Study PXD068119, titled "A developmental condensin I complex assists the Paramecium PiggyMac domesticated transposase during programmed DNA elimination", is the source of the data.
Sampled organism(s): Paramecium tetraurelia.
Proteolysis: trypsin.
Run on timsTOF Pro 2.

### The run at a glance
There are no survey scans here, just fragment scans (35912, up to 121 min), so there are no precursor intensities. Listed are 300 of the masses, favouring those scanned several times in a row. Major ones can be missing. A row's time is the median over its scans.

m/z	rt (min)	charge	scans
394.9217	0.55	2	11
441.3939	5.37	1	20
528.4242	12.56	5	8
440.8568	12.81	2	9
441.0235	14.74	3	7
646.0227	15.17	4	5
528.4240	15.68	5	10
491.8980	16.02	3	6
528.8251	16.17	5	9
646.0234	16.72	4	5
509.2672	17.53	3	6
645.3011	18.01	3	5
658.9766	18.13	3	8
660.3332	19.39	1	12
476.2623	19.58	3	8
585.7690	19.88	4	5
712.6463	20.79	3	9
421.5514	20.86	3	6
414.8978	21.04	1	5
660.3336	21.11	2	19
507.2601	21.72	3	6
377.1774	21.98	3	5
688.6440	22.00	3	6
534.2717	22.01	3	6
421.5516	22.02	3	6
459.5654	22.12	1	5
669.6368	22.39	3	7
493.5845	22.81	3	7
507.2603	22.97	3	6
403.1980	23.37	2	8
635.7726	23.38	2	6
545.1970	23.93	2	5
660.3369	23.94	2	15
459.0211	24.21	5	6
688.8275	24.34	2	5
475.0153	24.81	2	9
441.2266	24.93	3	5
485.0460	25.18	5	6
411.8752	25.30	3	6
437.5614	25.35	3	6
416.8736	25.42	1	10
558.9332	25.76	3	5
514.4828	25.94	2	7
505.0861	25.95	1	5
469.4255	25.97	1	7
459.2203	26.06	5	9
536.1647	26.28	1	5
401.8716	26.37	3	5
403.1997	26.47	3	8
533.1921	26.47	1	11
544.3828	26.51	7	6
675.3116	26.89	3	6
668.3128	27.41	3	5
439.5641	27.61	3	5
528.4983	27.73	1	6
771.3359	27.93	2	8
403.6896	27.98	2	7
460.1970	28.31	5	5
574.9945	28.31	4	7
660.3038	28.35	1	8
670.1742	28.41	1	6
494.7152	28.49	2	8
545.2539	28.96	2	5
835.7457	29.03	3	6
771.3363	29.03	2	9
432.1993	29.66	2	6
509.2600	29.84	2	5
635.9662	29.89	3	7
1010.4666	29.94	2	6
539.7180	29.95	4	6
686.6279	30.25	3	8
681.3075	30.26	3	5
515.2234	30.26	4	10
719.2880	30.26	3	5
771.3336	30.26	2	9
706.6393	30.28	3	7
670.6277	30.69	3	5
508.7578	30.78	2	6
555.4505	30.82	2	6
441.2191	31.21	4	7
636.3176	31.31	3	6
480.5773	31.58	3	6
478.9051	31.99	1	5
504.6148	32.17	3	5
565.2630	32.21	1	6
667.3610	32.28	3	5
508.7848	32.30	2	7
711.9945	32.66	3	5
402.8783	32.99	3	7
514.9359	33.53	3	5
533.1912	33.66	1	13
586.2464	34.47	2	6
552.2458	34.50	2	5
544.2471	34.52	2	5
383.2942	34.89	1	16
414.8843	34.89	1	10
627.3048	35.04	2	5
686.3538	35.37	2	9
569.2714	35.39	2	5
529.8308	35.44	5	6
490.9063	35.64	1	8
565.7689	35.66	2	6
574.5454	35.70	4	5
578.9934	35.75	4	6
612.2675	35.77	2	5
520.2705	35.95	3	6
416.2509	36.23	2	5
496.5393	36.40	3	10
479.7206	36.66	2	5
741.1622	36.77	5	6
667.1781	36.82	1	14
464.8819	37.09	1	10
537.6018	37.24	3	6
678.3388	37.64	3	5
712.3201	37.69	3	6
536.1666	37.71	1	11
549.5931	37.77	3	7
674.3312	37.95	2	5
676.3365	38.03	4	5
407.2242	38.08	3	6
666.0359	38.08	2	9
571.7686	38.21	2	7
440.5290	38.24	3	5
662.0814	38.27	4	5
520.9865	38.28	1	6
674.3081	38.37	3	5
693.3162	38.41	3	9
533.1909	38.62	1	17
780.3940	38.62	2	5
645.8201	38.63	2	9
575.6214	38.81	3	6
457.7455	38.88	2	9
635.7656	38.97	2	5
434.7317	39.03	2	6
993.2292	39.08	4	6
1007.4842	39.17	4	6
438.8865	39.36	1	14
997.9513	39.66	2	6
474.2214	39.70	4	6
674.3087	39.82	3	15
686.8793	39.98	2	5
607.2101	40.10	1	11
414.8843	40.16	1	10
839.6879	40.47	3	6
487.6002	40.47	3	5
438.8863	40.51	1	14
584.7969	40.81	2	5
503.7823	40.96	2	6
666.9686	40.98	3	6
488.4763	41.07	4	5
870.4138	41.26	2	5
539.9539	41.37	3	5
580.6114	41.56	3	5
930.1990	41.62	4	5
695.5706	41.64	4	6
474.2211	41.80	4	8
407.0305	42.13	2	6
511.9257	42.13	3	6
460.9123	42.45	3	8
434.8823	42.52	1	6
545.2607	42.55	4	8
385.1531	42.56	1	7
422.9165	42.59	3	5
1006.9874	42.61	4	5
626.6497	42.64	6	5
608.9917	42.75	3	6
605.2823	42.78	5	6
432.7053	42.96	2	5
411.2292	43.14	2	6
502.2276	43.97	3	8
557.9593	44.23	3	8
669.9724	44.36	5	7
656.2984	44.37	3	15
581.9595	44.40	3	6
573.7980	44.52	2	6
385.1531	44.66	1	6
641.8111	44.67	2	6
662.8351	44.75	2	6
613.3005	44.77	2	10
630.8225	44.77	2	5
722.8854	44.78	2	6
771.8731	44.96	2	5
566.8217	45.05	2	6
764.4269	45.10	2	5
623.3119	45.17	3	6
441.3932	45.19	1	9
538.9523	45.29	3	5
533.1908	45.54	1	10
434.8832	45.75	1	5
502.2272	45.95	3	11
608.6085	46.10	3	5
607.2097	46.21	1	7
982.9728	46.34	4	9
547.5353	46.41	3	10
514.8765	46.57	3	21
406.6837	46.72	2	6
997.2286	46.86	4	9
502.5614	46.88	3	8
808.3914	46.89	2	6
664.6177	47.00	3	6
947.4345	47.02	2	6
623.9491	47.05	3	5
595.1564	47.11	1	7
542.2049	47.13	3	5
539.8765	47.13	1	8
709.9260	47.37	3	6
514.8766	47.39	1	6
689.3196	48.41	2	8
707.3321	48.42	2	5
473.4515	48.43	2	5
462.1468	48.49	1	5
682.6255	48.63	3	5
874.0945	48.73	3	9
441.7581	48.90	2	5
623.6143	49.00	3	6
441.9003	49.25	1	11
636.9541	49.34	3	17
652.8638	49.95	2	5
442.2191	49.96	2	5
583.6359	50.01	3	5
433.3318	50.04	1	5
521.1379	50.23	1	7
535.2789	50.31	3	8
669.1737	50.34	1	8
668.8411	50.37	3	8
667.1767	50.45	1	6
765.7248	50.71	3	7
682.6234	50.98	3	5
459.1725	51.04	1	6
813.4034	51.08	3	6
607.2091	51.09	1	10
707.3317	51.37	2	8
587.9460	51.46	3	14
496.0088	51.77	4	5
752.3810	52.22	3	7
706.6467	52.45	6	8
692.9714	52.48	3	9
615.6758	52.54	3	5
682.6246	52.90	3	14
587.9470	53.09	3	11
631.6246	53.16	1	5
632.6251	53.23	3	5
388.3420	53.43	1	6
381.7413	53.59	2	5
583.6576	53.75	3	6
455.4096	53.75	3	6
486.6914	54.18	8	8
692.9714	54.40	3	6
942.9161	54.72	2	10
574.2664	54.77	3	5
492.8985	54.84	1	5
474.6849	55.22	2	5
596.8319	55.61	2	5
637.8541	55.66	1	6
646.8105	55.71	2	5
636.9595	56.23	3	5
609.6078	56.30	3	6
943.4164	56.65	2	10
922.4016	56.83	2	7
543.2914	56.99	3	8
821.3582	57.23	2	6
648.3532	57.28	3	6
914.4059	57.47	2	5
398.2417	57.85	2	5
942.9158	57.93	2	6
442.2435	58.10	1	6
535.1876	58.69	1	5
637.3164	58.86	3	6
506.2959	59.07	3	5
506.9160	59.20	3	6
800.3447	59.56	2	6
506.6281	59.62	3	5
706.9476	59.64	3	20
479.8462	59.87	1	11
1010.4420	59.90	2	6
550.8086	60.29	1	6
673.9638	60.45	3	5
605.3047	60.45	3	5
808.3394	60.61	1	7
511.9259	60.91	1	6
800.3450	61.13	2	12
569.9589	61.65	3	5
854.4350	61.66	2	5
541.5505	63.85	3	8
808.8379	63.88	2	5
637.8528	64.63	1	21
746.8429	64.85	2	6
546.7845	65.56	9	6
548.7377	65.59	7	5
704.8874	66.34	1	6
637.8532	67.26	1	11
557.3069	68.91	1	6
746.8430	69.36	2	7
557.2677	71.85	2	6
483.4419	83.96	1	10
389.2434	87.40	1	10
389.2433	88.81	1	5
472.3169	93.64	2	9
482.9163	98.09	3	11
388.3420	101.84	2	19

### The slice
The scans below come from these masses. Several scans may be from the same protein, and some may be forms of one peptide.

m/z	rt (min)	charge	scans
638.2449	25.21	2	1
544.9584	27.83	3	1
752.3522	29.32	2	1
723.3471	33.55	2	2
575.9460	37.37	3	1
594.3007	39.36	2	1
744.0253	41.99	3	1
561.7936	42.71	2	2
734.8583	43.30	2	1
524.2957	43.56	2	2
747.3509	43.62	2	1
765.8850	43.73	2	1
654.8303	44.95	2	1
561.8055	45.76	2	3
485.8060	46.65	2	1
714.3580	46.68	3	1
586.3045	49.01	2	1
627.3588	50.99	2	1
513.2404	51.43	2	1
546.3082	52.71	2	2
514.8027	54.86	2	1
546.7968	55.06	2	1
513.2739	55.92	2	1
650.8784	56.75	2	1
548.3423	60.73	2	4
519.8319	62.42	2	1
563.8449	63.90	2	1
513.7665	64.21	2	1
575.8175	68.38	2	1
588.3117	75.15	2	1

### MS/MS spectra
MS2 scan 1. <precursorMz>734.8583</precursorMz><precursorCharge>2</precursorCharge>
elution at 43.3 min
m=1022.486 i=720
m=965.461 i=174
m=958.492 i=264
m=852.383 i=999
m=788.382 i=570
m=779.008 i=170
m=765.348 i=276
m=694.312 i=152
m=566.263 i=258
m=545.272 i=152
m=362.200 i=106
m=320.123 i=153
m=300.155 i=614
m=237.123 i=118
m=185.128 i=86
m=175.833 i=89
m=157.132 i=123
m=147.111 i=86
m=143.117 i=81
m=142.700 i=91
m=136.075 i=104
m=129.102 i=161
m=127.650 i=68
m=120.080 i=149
Interpreted peaks: y1 +K = 147.111, y3 +NT = 362.200, y5 +GM[+15.9949] = 566.263, y6 +Q = 694.312, y7 +A = 765.348, y8 +S = 852.383, y9 +L = 965.461, y10 +G = 1022.486, b2 +LA = 185.128, b3 +D = 300.155, y1-18 = 129.102, y8-64 = 788.382, y10-64 = 958.492, a2 = 157.132, internal-DFG = 320.123, imm(F) = 120.080
Best candidate: LADFGLSAQGM[+15.9949]NTK
P(correct): 99%
Source protein: non-specific serine/threonine protein kinase (GSPATT00031645001, A0BS97)

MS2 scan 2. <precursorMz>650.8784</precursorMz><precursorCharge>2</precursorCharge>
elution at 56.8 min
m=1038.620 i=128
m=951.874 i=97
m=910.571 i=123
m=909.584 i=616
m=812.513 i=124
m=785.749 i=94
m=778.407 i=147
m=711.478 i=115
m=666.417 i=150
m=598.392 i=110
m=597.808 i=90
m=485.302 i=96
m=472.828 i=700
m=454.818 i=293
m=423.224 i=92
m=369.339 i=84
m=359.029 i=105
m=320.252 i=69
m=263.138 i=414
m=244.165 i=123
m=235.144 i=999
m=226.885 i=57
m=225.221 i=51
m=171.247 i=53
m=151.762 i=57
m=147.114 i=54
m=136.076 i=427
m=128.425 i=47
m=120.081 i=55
Interpreted peaks: y1 +K = 147.114, y2 +P = 244.165, y4 +LQ = 485.302, y5 +I = 598.392, y6 +I = 711.478, y7 +T = 812.513, y8 +P = 909.584, y9 +E = 1038.620, b2 +YV = 263.138, a2 = 235.144, internal-PTIILQ = 666.417, imm(Y) = 136.076
Best candidate: YVEPTIILQPK
P(correct): 99%
Source protein: Aldehyde dehydrogenase (GSPATT00026034001, A0EEH1)

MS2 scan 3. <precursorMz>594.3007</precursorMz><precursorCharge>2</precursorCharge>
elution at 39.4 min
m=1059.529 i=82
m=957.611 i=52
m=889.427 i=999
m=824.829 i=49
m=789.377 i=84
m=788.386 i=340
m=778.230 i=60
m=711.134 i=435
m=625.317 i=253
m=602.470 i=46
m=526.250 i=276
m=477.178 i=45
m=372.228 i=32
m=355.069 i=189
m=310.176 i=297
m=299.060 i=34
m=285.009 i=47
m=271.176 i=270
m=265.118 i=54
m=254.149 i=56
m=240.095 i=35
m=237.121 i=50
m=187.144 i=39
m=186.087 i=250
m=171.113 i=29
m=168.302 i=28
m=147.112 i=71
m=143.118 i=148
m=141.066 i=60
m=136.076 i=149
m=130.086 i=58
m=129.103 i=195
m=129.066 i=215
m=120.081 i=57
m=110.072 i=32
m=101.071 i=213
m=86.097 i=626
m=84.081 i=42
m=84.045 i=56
Interpreted peaks: y1 +K = 147.112, y2 +Y = 310.176, y4 +SE = 526.250, y5 +V = 625.317, y6 +Y = 788.386, y7 +T = 889.427, y9 +GL = 1059.529, b2 +GA = 129.066, b3 +G = 186.087, y1-18 = 129.103, y1-17 = 130.086, a2 = 101.071, internal-GL-28 = 143.118, internal-GL = 171.113, internal-TY-28 = 237.121, internal-TY = 265.118, imm(E-18) = 84.045, imm(K-17) = 84.081, imm(L/I) = 86.097, imm(Y) = 136.076
Best candidate: GAGLTYVSEYK
P(correct): 99%
Source protein: Uncharacterized protein (GSPATT00000201001, A0BB49)

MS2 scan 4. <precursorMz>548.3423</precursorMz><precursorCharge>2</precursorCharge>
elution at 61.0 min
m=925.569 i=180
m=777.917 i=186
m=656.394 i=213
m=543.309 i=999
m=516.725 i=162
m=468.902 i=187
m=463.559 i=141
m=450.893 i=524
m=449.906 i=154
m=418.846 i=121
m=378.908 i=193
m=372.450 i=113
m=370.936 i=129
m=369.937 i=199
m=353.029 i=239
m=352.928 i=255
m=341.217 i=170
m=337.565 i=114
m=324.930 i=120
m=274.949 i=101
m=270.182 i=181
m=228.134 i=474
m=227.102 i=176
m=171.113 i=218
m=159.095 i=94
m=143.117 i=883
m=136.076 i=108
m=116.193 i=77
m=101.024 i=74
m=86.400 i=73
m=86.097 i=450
Interpreted peaks: y4 = 543.309, y5 +I = 656.394, y8 +GLV = 925.569, b2 +AV = 171.113, b3 +G = 228.134, b4 +L = 341.217, a2 = 143.117, internal-VGL = 270.182, imm(L/I) = 86.097
Best candidate: AVGLVIPE[+57.0215]IK
P(correct): 70%
Source protein: Glyceraldehyde-3-phosphate dehydrogenase (GSPATT00013616001, A0D552), if the peptide is right

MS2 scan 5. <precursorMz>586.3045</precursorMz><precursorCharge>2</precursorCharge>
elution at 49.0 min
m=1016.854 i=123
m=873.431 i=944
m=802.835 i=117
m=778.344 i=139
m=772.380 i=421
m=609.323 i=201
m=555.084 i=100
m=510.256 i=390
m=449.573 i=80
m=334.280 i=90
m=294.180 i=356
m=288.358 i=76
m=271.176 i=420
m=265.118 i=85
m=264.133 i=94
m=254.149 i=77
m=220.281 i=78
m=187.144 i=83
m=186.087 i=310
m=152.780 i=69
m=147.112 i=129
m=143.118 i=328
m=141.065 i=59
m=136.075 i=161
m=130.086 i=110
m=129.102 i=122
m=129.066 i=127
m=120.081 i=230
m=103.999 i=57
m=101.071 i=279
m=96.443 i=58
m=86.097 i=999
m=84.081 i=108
Interpreted peaks: y1 +K = 147.112, y2 +F = 294.180, y4 +SE = 510.256, y5 +V = 609.323, y6 +Y = 772.380, y7 +T = 873.431, b2 +GA = 129.066, b3 +G = 186.087, y1-18 = 129.102, y1-17 = 130.086, a2 = 101.071, internal-TY = 265.118, imm(K-17) = 84.081, imm(L/I) = 86.097, imm(F) = 120.081, imm(Y) = 136.075
Best candidate: GAGLTYVSEFK
P(correct): 99%
Source protein: a variant or close relative of Uncharacterized protein (GSPATT00000201001, A0BB49)

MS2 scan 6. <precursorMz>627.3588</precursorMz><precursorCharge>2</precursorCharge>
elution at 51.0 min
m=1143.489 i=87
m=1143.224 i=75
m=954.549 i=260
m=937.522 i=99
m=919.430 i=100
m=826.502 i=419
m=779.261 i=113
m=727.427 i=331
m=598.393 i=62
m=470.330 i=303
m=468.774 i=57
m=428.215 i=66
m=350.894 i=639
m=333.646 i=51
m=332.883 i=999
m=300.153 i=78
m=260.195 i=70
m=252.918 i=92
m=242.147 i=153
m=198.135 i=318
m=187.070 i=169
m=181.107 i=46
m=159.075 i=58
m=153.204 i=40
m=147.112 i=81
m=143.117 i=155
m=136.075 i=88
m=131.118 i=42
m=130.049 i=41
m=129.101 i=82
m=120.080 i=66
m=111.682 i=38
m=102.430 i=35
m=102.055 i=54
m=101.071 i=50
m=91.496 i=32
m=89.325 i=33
Interpreted peaks: y1 +K = 147.112, y2 +I = 260.195, y4 +PI = 470.330, y5 +Q = 598.393, y6 +E = 727.427, y7 +V = 826.502, y8 +Q = 954.549, b2 +DA = 187.070, b3 +I = 300.153, b4 +Q = 428.215, y1-18 = 129.101, y8-17 = 937.522, y8-18^2 = 468.774, a2 = 159.075, imm(Q) = 101.071, imm(E) = 102.055
Best candidate: DAIQVEQPIIK
P(correct): 99%
Source protein: C2H2-type domain-containing protein (GSPATT00009373001, A0CQF8)

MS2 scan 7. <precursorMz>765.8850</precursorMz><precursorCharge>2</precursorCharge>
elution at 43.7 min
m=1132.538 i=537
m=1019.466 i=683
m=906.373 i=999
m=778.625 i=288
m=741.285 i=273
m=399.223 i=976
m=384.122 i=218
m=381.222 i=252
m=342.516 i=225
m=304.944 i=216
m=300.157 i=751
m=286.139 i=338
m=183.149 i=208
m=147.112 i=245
Interpreted peaks: y1 +K = 147.112, y3 +PH = 381.222, y7 = 906.373, y8 +L = 1019.466, y9 +L = 1132.538, b3 +IGE = 300.157, b4 +V = 399.223, internal-GEV = 286.139
Best candidate: IGEVLLYSC[+57.0215]DPHK
P(correct): 99%
Source protein: Uncharacterized protein (GSPATT00038044001, A0CFN7)

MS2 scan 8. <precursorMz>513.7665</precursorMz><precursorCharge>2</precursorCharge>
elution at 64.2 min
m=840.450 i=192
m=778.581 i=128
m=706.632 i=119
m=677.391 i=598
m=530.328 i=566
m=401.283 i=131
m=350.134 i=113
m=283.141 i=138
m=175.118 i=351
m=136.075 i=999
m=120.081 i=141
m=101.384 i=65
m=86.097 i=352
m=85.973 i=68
Interpreted peaks: y1 +R = 175.118, y3 +IL = 401.283, y4 +E = 530.328, y5 +F = 677.391, y6 +Y = 840.450, b3 +ADY = 350.134, imm(L/I) = 86.097, imm(F) = 120.081, imm(Y) = 136.075
Best candidate: ADYFEILR
P(correct): 99%
Source protein: Actin-related protein 2/3 complex subunit 4 (GSPATT00005484001, A0BUM1)

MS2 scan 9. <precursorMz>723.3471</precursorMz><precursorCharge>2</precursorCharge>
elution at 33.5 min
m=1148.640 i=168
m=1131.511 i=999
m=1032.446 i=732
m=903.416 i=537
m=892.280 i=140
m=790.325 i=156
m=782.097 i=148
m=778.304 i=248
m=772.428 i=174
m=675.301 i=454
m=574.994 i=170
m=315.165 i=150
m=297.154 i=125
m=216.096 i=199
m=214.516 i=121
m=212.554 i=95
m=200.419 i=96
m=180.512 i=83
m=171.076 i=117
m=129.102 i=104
Interpreted peaks: y6 = 675.301, y7 +D = 790.325, y8 +L = 903.416, y9 +E = 1032.446, y10 +V = 1131.511, b2 +NT = 216.096, b3 +V = 315.165, b3-18 = 297.154
Best candidate: NTVVELDGDEQAR
P(correct): 99%
Source protein: Isocitrate dehydrogenase [NADP] (GSPATT00005218001, A0BPK2)

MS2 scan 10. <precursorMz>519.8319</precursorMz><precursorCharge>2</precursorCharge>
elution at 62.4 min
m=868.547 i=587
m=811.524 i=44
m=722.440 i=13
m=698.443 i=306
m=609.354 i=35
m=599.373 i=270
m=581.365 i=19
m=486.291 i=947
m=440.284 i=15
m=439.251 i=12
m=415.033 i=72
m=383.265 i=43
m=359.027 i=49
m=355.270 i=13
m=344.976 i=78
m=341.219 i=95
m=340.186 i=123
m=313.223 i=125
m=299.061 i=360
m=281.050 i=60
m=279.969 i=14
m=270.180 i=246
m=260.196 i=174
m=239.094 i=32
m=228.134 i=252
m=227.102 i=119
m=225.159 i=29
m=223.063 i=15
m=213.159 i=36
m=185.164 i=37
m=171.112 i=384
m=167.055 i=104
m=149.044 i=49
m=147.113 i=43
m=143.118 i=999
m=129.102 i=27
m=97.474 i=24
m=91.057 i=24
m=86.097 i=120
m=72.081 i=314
Interpreted peaks: y1 +K = 147.113, y2 +I = 260.196, y4 +PE = 486.291, y5 +I = 599.373, y6 +V = 698.443, y7 +L = 811.524, y8 +G = 868.547, b2 +AV = 171.112, b3 +G = 228.134, b4 +L = 341.219, b5 +V = 440.284, y1-18 = 129.102, y5-18 = 581.365, a2 = 143.118, a4 = 313.223, internal-LV-28 = 185.164, internal-LV = 213.159, internal-PE = 227.102, internal-VGL = 270.180, internal-IPE = 340.186, internal-GLVI = 383.265, internal-VIPE = 439.251, imm(V) = 72.081, imm(L/I) = 86.097
Best candidate: AVGLVIPEIK
P(correct): 99%
Source protein: Glyceraldehyde-3-phosphate dehydrogenase (GSPATT00013616001, A0D552)

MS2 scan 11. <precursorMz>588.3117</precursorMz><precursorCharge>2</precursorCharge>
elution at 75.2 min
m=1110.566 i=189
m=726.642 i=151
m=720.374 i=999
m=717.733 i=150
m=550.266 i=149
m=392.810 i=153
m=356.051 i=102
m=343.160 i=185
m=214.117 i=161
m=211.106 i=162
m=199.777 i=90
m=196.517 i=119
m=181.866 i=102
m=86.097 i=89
Interpreted peaks: y5 = 550.266, y7 +GI = 720.374, b3 +[+42.0106]-SVN = 343.160, b2-18 = 211.106, internal-VN = 214.117, imm(L/I) = 86.097
Best candidate: [+42.0106]-SVNLGINGFGR
P(correct): 90%
Source protein: a variant or close relative of Glyceraldehyde-3-phosphate dehydrogenase (GSPATT00013616001, A0D552)

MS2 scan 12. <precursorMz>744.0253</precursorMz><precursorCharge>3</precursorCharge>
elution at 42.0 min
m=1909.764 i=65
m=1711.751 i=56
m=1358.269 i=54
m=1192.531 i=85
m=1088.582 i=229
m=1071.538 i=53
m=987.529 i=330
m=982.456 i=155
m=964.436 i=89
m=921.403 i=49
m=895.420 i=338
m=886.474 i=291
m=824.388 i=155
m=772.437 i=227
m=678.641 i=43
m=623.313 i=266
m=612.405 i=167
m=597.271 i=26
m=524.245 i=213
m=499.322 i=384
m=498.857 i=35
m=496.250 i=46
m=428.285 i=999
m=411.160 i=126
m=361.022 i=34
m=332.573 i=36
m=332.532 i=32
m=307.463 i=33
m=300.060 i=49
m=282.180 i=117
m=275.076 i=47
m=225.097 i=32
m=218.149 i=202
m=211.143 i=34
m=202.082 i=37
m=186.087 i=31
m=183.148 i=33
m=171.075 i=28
Interpreted peaks: y2 +AK = 218.149, y4 +PL = 428.285, y5 +A = 499.322, y6 +L = 612.405, y7 +C[+57.0215] = 772.437, y8 +N = 886.474, y9 +T = 987.529, y10 +T = 1088.582, b4 = 411.160, b5 +I = 524.245, b6 +V = 623.313, b8 +SN = 824.388, b9 +A = 895.420, b10 +S = 982.456, y10-17 = 1071.538, b10-18 = 964.436, a5 = 496.250, internal-PL-28 = 183.148, internal-NA = 186.087, internal-SN = 202.082, internal-PL = 211.143, internal-SH = 225.097, internal-LAP = 282.180
Best candidate: ADSHIVSNASC[+57.0215]TTNC[+57.0215]LAPLAK
P(correct): 99%
Source protein: Glyceraldehyde-3-phosphate dehydrogenase (GSPATT00013616001, A0D552)

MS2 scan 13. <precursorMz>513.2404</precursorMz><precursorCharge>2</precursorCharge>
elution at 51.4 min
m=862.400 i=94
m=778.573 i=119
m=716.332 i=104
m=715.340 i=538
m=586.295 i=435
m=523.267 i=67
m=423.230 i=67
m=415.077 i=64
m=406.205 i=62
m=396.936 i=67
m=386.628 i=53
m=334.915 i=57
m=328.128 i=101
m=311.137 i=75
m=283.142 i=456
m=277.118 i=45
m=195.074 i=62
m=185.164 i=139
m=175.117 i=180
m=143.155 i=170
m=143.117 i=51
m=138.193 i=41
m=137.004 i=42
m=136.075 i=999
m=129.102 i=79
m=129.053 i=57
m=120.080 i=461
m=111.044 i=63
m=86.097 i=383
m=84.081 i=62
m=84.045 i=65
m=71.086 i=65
Interpreted peaks: y1 +R = 175.117, y3 +FT = 423.230, y4 +Y = 586.295, y5 +E = 715.340, y6 +F = 862.400, b2 +YF = 311.137, y3-17 = 406.205, a2 = 283.142, internal-FE = 277.118, imm(E-18) = 84.045, imm(F) = 120.080, imm(Y) = 136.075
Best candidate: YFEYFTR
P(correct): 98%
Source protein: Condensin-2 complex subunit H2 C-terminal domain-containing protein (GSPATT00010063001, A0CSM4)

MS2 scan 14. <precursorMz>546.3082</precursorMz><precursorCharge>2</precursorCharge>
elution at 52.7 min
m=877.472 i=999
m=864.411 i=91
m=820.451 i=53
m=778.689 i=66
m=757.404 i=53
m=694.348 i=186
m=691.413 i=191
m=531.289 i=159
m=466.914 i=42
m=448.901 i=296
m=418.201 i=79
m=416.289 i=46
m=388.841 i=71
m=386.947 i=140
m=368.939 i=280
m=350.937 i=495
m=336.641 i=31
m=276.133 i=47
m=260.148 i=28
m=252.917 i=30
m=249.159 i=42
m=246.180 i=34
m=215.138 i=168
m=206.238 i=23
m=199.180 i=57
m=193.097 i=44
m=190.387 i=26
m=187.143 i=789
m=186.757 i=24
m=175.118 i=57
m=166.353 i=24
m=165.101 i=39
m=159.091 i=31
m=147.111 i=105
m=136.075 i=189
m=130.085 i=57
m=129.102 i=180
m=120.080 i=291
Interpreted peaks: y1 +K = 147.111, y2 +V = 246.180, y4 +GI = 416.289, y7 +GAF = 691.413, y8 +E = 820.451, y9 +G = 877.472, b2 +TL = 215.138, y1-18 = 129.102, y1-17 = 130.085, a2 = 187.143, internal-GAF = 276.133, imm(F) = 120.080
Best candidate: TLGEGAFGIVK
P(correct): 95%
Source protein: Protein kinase domain-containing protein (GSPATT00023613001, A0E569)

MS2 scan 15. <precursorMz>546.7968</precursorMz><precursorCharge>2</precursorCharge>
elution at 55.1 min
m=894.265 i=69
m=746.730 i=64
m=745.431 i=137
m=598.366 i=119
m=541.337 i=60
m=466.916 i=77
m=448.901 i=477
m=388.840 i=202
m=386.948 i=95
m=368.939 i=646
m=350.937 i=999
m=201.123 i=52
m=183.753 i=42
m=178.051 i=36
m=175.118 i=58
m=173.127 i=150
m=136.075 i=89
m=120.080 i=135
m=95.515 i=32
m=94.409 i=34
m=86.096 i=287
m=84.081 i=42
Interpreted peaks: y1 +R = 175.118, y5 = 541.337, y6 +G = 598.366, y7 +F = 745.431, b2 +SL = 201.123, a2 = 173.127, imm(L/I) = 86.096, imm(F) = 120.080
Best candidate: SLM[+15.9949]FGPGVLR
P(correct): 99%
Source protein: PtDNAH9b protein (PtDNAH9b, A0A383SAY1)

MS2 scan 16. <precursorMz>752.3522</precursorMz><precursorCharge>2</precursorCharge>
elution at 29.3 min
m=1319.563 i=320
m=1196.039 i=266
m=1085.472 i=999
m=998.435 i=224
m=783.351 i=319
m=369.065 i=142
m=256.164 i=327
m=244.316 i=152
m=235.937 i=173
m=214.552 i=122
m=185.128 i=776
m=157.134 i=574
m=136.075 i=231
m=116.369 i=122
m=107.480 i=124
Interpreted peaks: y7 = 783.351, y9 +SQ = 998.435, y10 +S = 1085.472, y12 +AY = 1319.563, b2 +AI = 185.128, b3 +A = 256.164, a2 = 157.134, imm(Y) = 136.075
Best candidate: AIAYSSQGDYTEAK
P(correct): 90%
Source protein: peptidylprolyl isomerase (GSPATT00013337001, A0D4A4)

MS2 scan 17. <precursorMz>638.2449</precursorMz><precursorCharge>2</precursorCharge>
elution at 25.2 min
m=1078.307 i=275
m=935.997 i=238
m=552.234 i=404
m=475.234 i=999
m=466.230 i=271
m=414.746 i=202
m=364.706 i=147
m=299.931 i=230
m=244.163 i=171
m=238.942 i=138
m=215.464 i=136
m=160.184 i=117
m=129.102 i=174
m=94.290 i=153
Interpreted peaks: y2 +PK = 244.163, y4 +AC[+57.0215] = 475.234, y1-18 = 129.102
Best candidate: NDM[+15.9949]YNM[+15.9949]AC[+57.0215]PK
P(correct): 30%
Source protein: Debranching enzyme, putative (PTMB.70c, Q6BGF3), if the peptide is right

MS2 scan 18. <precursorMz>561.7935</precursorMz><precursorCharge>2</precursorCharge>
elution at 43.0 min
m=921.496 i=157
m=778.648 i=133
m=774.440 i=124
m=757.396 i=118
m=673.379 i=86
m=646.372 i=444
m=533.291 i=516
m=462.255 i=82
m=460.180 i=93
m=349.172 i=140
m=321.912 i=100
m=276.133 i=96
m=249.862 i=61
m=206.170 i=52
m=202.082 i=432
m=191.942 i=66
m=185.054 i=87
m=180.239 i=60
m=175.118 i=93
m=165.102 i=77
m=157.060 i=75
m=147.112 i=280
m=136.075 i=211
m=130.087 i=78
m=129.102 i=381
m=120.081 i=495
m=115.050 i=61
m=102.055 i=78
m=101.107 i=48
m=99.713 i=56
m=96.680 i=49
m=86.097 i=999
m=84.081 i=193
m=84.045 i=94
Interpreted peaks: y1 +K = 147.112, y3 +SD = 349.172, y4 +I = 462.255, y5 +A = 533.291, y6 +I = 646.372, y7 +Q = 774.440, y8 +F = 921.496, b2 +SN = 202.082, y1-18 = 129.102, y1-17 = 130.087, b2-17 = 185.054, b4-17 = 460.180, b7-17 = 757.396, internal-FQ = 276.133, imm(Q-17) = 84.045, imm(K-17) = 84.081, imm(L/I) = 86.097, imm(K) = 101.107, imm(F) = 120.081
Best candidate: SNFQIAISDK
P(correct): 99%
Source protein: Nucleolar protein 56 (GSPATT00001585001, A0CX64)

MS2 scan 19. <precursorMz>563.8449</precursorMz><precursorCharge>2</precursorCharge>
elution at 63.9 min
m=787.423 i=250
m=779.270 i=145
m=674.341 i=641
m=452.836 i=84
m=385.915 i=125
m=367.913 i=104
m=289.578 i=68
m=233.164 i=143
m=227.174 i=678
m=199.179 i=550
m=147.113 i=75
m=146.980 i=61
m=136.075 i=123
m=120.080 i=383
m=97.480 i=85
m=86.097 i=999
Interpreted peaks: y1 +K = 147.113, y7 = 674.341, y8 +L = 787.423, b2 +LL = 227.174, a2 = 199.179, imm(L/I) = 86.097
Best candidate: LLILGLDNAGK
P(correct): 90%
Source protein: ADP-ribosylation factor-like protein 2 (arl_A17, Q3SDI9)

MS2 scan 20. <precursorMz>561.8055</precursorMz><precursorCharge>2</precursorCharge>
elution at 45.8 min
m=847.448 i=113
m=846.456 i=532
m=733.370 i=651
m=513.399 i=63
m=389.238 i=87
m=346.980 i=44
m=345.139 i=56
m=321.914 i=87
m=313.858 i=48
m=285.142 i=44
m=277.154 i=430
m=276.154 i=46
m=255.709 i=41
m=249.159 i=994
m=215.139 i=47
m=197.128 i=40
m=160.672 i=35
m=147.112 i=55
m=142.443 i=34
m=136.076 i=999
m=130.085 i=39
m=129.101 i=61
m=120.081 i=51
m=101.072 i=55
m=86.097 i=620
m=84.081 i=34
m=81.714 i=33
Interpreted peaks: y1 +K = 147.112, y2 +E = 276.154, y3 +L = 389.238, y6 +TQD = 733.370, y7 +I = 846.456, b2 +YL = 277.154, b7 = 847.448, y1-18 = 129.101, y1-17 = 130.085, a2 = 249.159, internal-IT-18 = 197.128, internal-IT = 215.139, internal-TQD = 345.139, imm(K-17) = 84.081, imm(L/I) = 86.097, imm(Q) = 101.072, imm(Y) = 136.076
Best candidate: YLITQDLEK
P(correct): 99%
Source protein: Uncharacterized protein (GSPATT00010315001, A0CTG4)

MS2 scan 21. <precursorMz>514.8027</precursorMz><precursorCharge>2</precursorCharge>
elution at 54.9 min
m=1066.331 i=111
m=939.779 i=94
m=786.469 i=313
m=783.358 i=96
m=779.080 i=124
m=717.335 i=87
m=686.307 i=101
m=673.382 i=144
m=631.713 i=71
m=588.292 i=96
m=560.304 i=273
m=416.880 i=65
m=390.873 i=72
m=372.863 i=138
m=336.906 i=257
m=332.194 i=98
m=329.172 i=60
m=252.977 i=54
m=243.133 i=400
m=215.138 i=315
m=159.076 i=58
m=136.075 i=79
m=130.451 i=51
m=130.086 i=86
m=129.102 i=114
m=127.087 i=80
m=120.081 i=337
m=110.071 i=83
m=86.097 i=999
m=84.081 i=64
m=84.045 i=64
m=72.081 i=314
Interpreted peaks: y3 +NAK = 332.194, y5 +DL = 560.304, y6 +I = 673.382, y7 +I = 786.469, b2 +LE = 243.133, y1-18 = 129.102, y1-17 = 130.086, a2 = 215.138, imm(E-18) = 84.045, imm(K-17) = 84.081, imm(L/I) = 86.097
Best candidate: LEIIDLNAK
P(correct): 99%
Source protein: Uncharacterized protein (GSPATT00008564001, A0CMR8)

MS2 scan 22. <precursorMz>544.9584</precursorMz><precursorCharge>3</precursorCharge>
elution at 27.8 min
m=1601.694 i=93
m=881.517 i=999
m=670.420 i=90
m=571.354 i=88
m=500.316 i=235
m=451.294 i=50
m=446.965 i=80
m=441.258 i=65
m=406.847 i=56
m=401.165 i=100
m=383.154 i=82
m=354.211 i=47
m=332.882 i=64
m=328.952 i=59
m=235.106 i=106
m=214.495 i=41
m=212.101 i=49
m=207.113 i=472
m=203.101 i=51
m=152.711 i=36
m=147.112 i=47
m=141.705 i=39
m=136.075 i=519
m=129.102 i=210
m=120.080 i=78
Interpreted peaks: y1 +K = 147.112, y4 +PQK = 500.316, y5 +A = 571.354, y6 +V = 670.420, y8 +PN = 881.517, y8^2 = 441.258, b2 +AY = 235.106, y1-18 = 129.102, a2 = 207.113, internal-TT = 203.101, internal-PN = 212.101, internal-PQK = 354.211, imm(Y) = 136.075
Best candidate: AYDTTTVPNVAPQKK
P(correct): 90%
Source protein: Condensin-2 complex subunit H2 C-terminal domain-containing protein (GSPATT00010063001, A0CSM4)

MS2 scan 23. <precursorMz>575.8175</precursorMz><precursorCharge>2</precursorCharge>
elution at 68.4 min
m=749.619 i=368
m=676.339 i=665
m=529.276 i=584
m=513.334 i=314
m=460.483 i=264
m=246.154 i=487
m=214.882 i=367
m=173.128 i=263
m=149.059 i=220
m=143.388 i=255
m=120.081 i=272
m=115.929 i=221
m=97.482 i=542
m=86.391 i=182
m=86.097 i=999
Interpreted peaks: y2 +AR = 246.154, y5 +PAD = 529.276, y6 +F = 676.339, imm(L/I) = 86.097, imm(F) = 120.081
Best candidate: FTILFPADAR
P(correct): 90%
Source protein: a variant or close relative of Uncharacterized protein (GSPATT00010315001, A0CTG4)

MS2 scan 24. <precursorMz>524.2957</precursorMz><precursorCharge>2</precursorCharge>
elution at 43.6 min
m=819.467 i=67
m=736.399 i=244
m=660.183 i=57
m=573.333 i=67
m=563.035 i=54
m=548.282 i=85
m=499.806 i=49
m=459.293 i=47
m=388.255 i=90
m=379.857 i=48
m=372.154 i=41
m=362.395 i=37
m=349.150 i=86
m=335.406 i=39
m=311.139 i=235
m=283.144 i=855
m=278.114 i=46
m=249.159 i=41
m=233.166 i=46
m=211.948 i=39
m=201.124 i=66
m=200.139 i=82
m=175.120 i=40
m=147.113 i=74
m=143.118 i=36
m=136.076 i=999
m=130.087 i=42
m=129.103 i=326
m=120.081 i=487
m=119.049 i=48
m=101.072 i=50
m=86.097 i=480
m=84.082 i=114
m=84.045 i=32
Interpreted peaks: -
Best candidate: no peptide assigned

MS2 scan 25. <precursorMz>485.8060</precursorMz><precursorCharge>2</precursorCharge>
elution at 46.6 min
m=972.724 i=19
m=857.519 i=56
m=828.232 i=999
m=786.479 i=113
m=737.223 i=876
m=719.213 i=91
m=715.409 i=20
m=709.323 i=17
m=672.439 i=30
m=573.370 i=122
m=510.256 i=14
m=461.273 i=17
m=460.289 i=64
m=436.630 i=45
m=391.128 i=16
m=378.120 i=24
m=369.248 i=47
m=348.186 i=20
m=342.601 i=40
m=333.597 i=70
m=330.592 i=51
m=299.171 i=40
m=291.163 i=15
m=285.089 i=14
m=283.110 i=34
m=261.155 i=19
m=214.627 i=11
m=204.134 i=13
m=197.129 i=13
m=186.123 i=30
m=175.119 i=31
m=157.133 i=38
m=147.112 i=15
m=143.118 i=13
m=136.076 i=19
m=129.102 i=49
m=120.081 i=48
Interpreted peaks: y1 +R = 175.119, y4 +TIA = 460.289, y5 +L = 573.370, y6 +V = 672.439, y7 +N = 786.479, y8 +A = 857.519, b3 +IAN = 299.171, a2 = 157.133
Best candidate: IANVLTIAR
P(correct): 98%
Source protein: Protein kinase domain-containing protein (GSPATT00023613001, A0E569)

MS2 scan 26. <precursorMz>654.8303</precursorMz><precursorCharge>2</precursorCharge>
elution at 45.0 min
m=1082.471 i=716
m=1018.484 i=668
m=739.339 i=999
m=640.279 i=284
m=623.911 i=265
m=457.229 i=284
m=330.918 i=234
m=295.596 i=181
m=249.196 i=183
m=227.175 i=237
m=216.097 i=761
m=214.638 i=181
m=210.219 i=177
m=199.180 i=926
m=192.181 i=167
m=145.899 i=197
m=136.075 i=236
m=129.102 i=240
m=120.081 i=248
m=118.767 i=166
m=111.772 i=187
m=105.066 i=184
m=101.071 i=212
Interpreted peaks: y5 = 640.279, y6 +V = 739.339, y9 +DDL = 1082.471, b2 +LI = 227.175, b4 +DD = 457.229, y1-18 = 129.102, y9-64 = 1018.484, a2 = 199.180, imm(Q) = 101.071
Best candidate: LIDDLVAQM[+15.9949]M[+15.9949]K
P(correct): 90%
Source protein: Isocitrate dehydrogenase [NADP] (GSPATT00005218001, A0BPK2)

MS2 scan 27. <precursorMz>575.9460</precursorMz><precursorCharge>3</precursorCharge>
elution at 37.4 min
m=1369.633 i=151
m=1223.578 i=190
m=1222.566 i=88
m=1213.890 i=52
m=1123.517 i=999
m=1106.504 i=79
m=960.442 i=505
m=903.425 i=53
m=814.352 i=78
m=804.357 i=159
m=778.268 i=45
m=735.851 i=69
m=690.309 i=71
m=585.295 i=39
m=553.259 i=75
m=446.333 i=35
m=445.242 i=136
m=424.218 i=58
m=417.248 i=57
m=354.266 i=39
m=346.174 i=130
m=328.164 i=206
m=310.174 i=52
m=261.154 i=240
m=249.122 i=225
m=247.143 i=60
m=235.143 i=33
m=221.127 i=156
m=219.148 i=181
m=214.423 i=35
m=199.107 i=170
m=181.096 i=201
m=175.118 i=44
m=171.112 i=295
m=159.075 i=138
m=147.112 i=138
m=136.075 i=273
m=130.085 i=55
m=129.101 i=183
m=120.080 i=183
Interpreted peaks: y1 +K = 147.112, y2 +Y = 310.174, y3 +N = 424.218, y4 +E = 553.259, y5 +H = 690.309, y6 +N = 804.357, y7 +V = 903.425, y8 +G = 960.442, y9 +Y = 1123.517, y10 +V = 1222.566, y11 +F = 1369.633, y12^2 +T = 735.851, b2 +GT = 159.075, y1-18 = 129.101, y1-17 = 130.085, b6-18 = 585.295, internal-TP-28 = 171.112, internal-TP-18 = 181.096, internal-TP = 199.107, internal-FV-28 = 219.148, internal-TF-28 = 221.127, internal-FV = 247.143, internal-TF = 249.122, internal-PTF-18 = 328.164, internal-PTF = 346.174, internal-PTFV = 445.242, imm(F) = 120.080, imm(Y) = 136.075
Best candidate: GTPTFVYGVNHENYK
P(correct): 99%
Source protein: Glyceraldehyde-3-phosphate dehydrogenase (GSPATT00013616001, A0D552)

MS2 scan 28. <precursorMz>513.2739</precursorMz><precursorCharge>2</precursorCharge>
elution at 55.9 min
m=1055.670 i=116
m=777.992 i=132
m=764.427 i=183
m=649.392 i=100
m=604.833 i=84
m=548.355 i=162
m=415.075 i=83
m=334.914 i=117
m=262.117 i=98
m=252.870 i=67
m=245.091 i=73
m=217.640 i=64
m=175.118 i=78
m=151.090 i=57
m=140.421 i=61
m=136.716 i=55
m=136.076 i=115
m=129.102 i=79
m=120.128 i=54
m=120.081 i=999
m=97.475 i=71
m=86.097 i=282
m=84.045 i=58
Interpreted peaks: y1 +R = 175.118, y4 +FIL = 548.355, y5 +T = 649.392, y6 +D = 764.427, b2 +FN = 262.117, b2-17 = 245.091, imm(L/I) = 86.097, imm(F) = 120.081
Best candidate: FNDTFILR
P(correct): 98%
Source protein: PtDNAH9b protein (PtDNAH9b, A0A383SAY1)

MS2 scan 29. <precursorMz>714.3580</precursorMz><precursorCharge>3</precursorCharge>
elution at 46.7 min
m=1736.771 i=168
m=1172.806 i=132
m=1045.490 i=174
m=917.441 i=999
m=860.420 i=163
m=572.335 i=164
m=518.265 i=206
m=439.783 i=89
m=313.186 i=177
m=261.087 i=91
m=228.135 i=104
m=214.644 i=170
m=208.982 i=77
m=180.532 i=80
Interpreted peaks: y4 = 518.265, y7 +DNL = 860.420, y8 +G = 917.441, y9 +Q = 1045.490, b3 +IAQ = 313.186, internal-LN = 228.135
Best candidate: IAQLNIDSGPSQGDNLNQTR
P(correct): 90%
Source protein: Condensin-2 complex subunit H2 C-terminal domain-containing protein (GSPATT00010063001, A0CSM4)

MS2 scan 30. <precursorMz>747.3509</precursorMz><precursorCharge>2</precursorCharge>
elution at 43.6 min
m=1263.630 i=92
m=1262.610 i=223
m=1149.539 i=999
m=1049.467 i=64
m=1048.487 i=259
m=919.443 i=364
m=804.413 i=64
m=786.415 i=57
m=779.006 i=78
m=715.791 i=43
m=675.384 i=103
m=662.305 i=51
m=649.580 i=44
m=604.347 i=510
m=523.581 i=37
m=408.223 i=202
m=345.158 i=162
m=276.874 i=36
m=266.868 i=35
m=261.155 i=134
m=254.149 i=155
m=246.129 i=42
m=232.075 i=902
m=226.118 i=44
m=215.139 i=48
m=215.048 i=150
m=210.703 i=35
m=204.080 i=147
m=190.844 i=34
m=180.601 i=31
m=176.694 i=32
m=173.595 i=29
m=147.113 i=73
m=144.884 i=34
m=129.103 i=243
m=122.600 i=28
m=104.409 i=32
Interpreted peaks: y1 +K = 147.113, y2 +N = 261.155, y3 +F = 408.223, y5 +PV = 604.347, y6 +A = 675.384, y7 +E = 804.413, y8 +D = 919.443, y9 +E = 1048.487, y10 +T = 1149.539, y11 +I = 1262.610, b2 +AC[+57.0215] = 232.075, b3 +I = 345.158, y1-18 = 129.103, y7-18 = 786.415, a2 = 204.080, internal-IT = 215.139
Best candidate: AC[+57.0215]ITEDEAPVFNK
P(correct): 99%
Source protein: Ku domain-containing protein (GSPATT00030095001, A0BLP5)

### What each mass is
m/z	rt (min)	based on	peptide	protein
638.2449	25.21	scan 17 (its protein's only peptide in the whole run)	NDM[+15.9949]YNM[+15.9949]AC[+57.0215]PK (only a guess)	PTMB.70c, if the peptide is right (rests on one peptide)
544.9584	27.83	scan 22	AYDTTTVPNVAPQKK	Condensin-2 complex subunit H2 C-terminal domain-containing protein (A0CSM4)
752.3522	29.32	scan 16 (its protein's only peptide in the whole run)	AIAYSSQGDYTEAK	peptidylprolyl isomerase (A0D4A4) (rests on one peptide)
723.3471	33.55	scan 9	NTVVELDGDEQAR	Isocitrate dehydrogenase [NADP] (A0BPK2)
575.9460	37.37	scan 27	GTPTFVYGVNHENYK	Glyceraldehyde-3-phosphate dehydrogenase (A0D552)
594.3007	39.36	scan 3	GAGLTYVSEYK	Uncharacterized protein (A0BB49)
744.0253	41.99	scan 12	ADSHIVSNASC[+57.0215]TTNC[+57.0215]LAPLAK	Glyceraldehyde-3-phosphate dehydrogenase (A0D552)
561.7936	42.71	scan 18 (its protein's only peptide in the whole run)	SNFQIAISDK	Nucleolar protein 56 (A0CX64) (rests on one peptide)
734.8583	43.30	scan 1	LADFGLSAQGM[+15.9949]NTK	non-specific serine/threonine protein kinase (A0BS97)
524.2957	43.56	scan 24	unassigned	-
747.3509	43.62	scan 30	AC[+57.0215]ITEDEAPVFNK	Ku domain-containing protein (A0BLP5)
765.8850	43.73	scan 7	IGEVLLYSC[+57.0215]DPHK	Uncharacterized protein (A0CFN7)
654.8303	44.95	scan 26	LIDDLVAQM[+15.9949]M[+15.9949]K	Isocitrate dehydrogenase [NADP] (A0BPK2)
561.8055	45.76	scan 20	YLITQDLEK	Uncharacterized protein (A0CTG4)
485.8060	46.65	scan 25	IANVLTIAR	Protein kinase domain-containing protein (A0E569)
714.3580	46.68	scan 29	IAQLNIDSGPSQGDNLNQTR	Condensin-2 complex subunit H2 C-terminal domain-containing protein (A0CSM4)
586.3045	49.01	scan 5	GAGLTYVSEFK	a variant or close relative of Uncharacterized protein (A0BB49)
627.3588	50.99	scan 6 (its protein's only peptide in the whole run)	DAIQVEQPIIK	C2H2-type domain-containing protein (A0CQF8) (rests on one peptide)
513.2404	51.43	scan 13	YFEYFTR	Condensin-2 complex subunit H2 C-terminal domain-containing protein (A0CSM4)
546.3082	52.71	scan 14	TLGEGAFGIVK	Protein kinase domain-containing protein (A0E569)
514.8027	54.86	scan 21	LEIIDLNAK	Uncharacterized protein (A0CMR8)
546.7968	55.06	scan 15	SLM[+15.9949]FGPGVLR	PtDNAH9b
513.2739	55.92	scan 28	FNDTFILR	PtDNAH9b
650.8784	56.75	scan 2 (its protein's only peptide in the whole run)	YVEPTIILQPK	Aldehyde dehydrogenase (A0EEH1) (rests on one peptide)
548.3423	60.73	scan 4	AVGLVIPE[+57.0215]IK (uncertain)	Glyceraldehyde-3-phosphate dehydrogenase (A0D552), if the peptide is right
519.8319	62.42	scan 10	AVGLVIPEIK	Glyceraldehyde-3-phosphate dehydrogenase (A0D552)
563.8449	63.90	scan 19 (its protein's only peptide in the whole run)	LLILGLDNAGK	ADP-ribosylation factor-like protein 2 (Q3SDI9) (rests on one peptide)
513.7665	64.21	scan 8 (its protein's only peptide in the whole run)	ADYFEILR	Actin-related protein 2/3 complex subunit 4 (A0BUM1) (rests on one peptide)
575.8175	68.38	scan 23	FTILFPADAR	a variant or close relative of Uncharacterized protein (A0CTG4)
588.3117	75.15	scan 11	[+42.0106]-SVNLGINGFGR	a variant or close relative of Glyceraldehyde-3-phosphate dehydrogenase (A0D552)

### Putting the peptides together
- Scans 3 and 5: 2 peptides of Uncharacterized protein (GSPATT00000201001, A0BB49) or of its close relatives.
- Scans 9 and 26: 2 peptides of Isocitrate dehydrogenase [NADP] (GSPATT00005218001, A0BPK2). These scans cover residues 21-33 and 262-272 of its 423 residues.
- Scans 10, 11, 12 and 27: 4 peptides of Glyceraldehyde-3-phosphate dehydrogenase (GSPATT00013616001, A0D552) or of its close relatives. Scan 4 may belong here too.
- Scans 13, 22 and 29: 3 peptides of Condensin-2 complex subunit H2 C-terminal domain-containing protein (GSPATT00010063001, A0CSM4). These scans cover residues 110-124, 350-369 and 578-584 of its 750 residues.
- Scans 14 and 25: 2 peptides of Protein kinase domain-containing protein (GSPATT00023613001, A0E569). These scans cover residues 16-26 and 290-298 of its 309 residues.
- Scans 15 and 28: 2 peptides of PtDNAH9b protein (PtDNAH9b, A0A383SAY1). These scans cover residues 110-117 and 458-467 of its 4183 residues.
- Scans 20 and 23: 2 peptides of Uncharacterized protein (GSPATT00010315001, A0CTG4) or of its close relatives.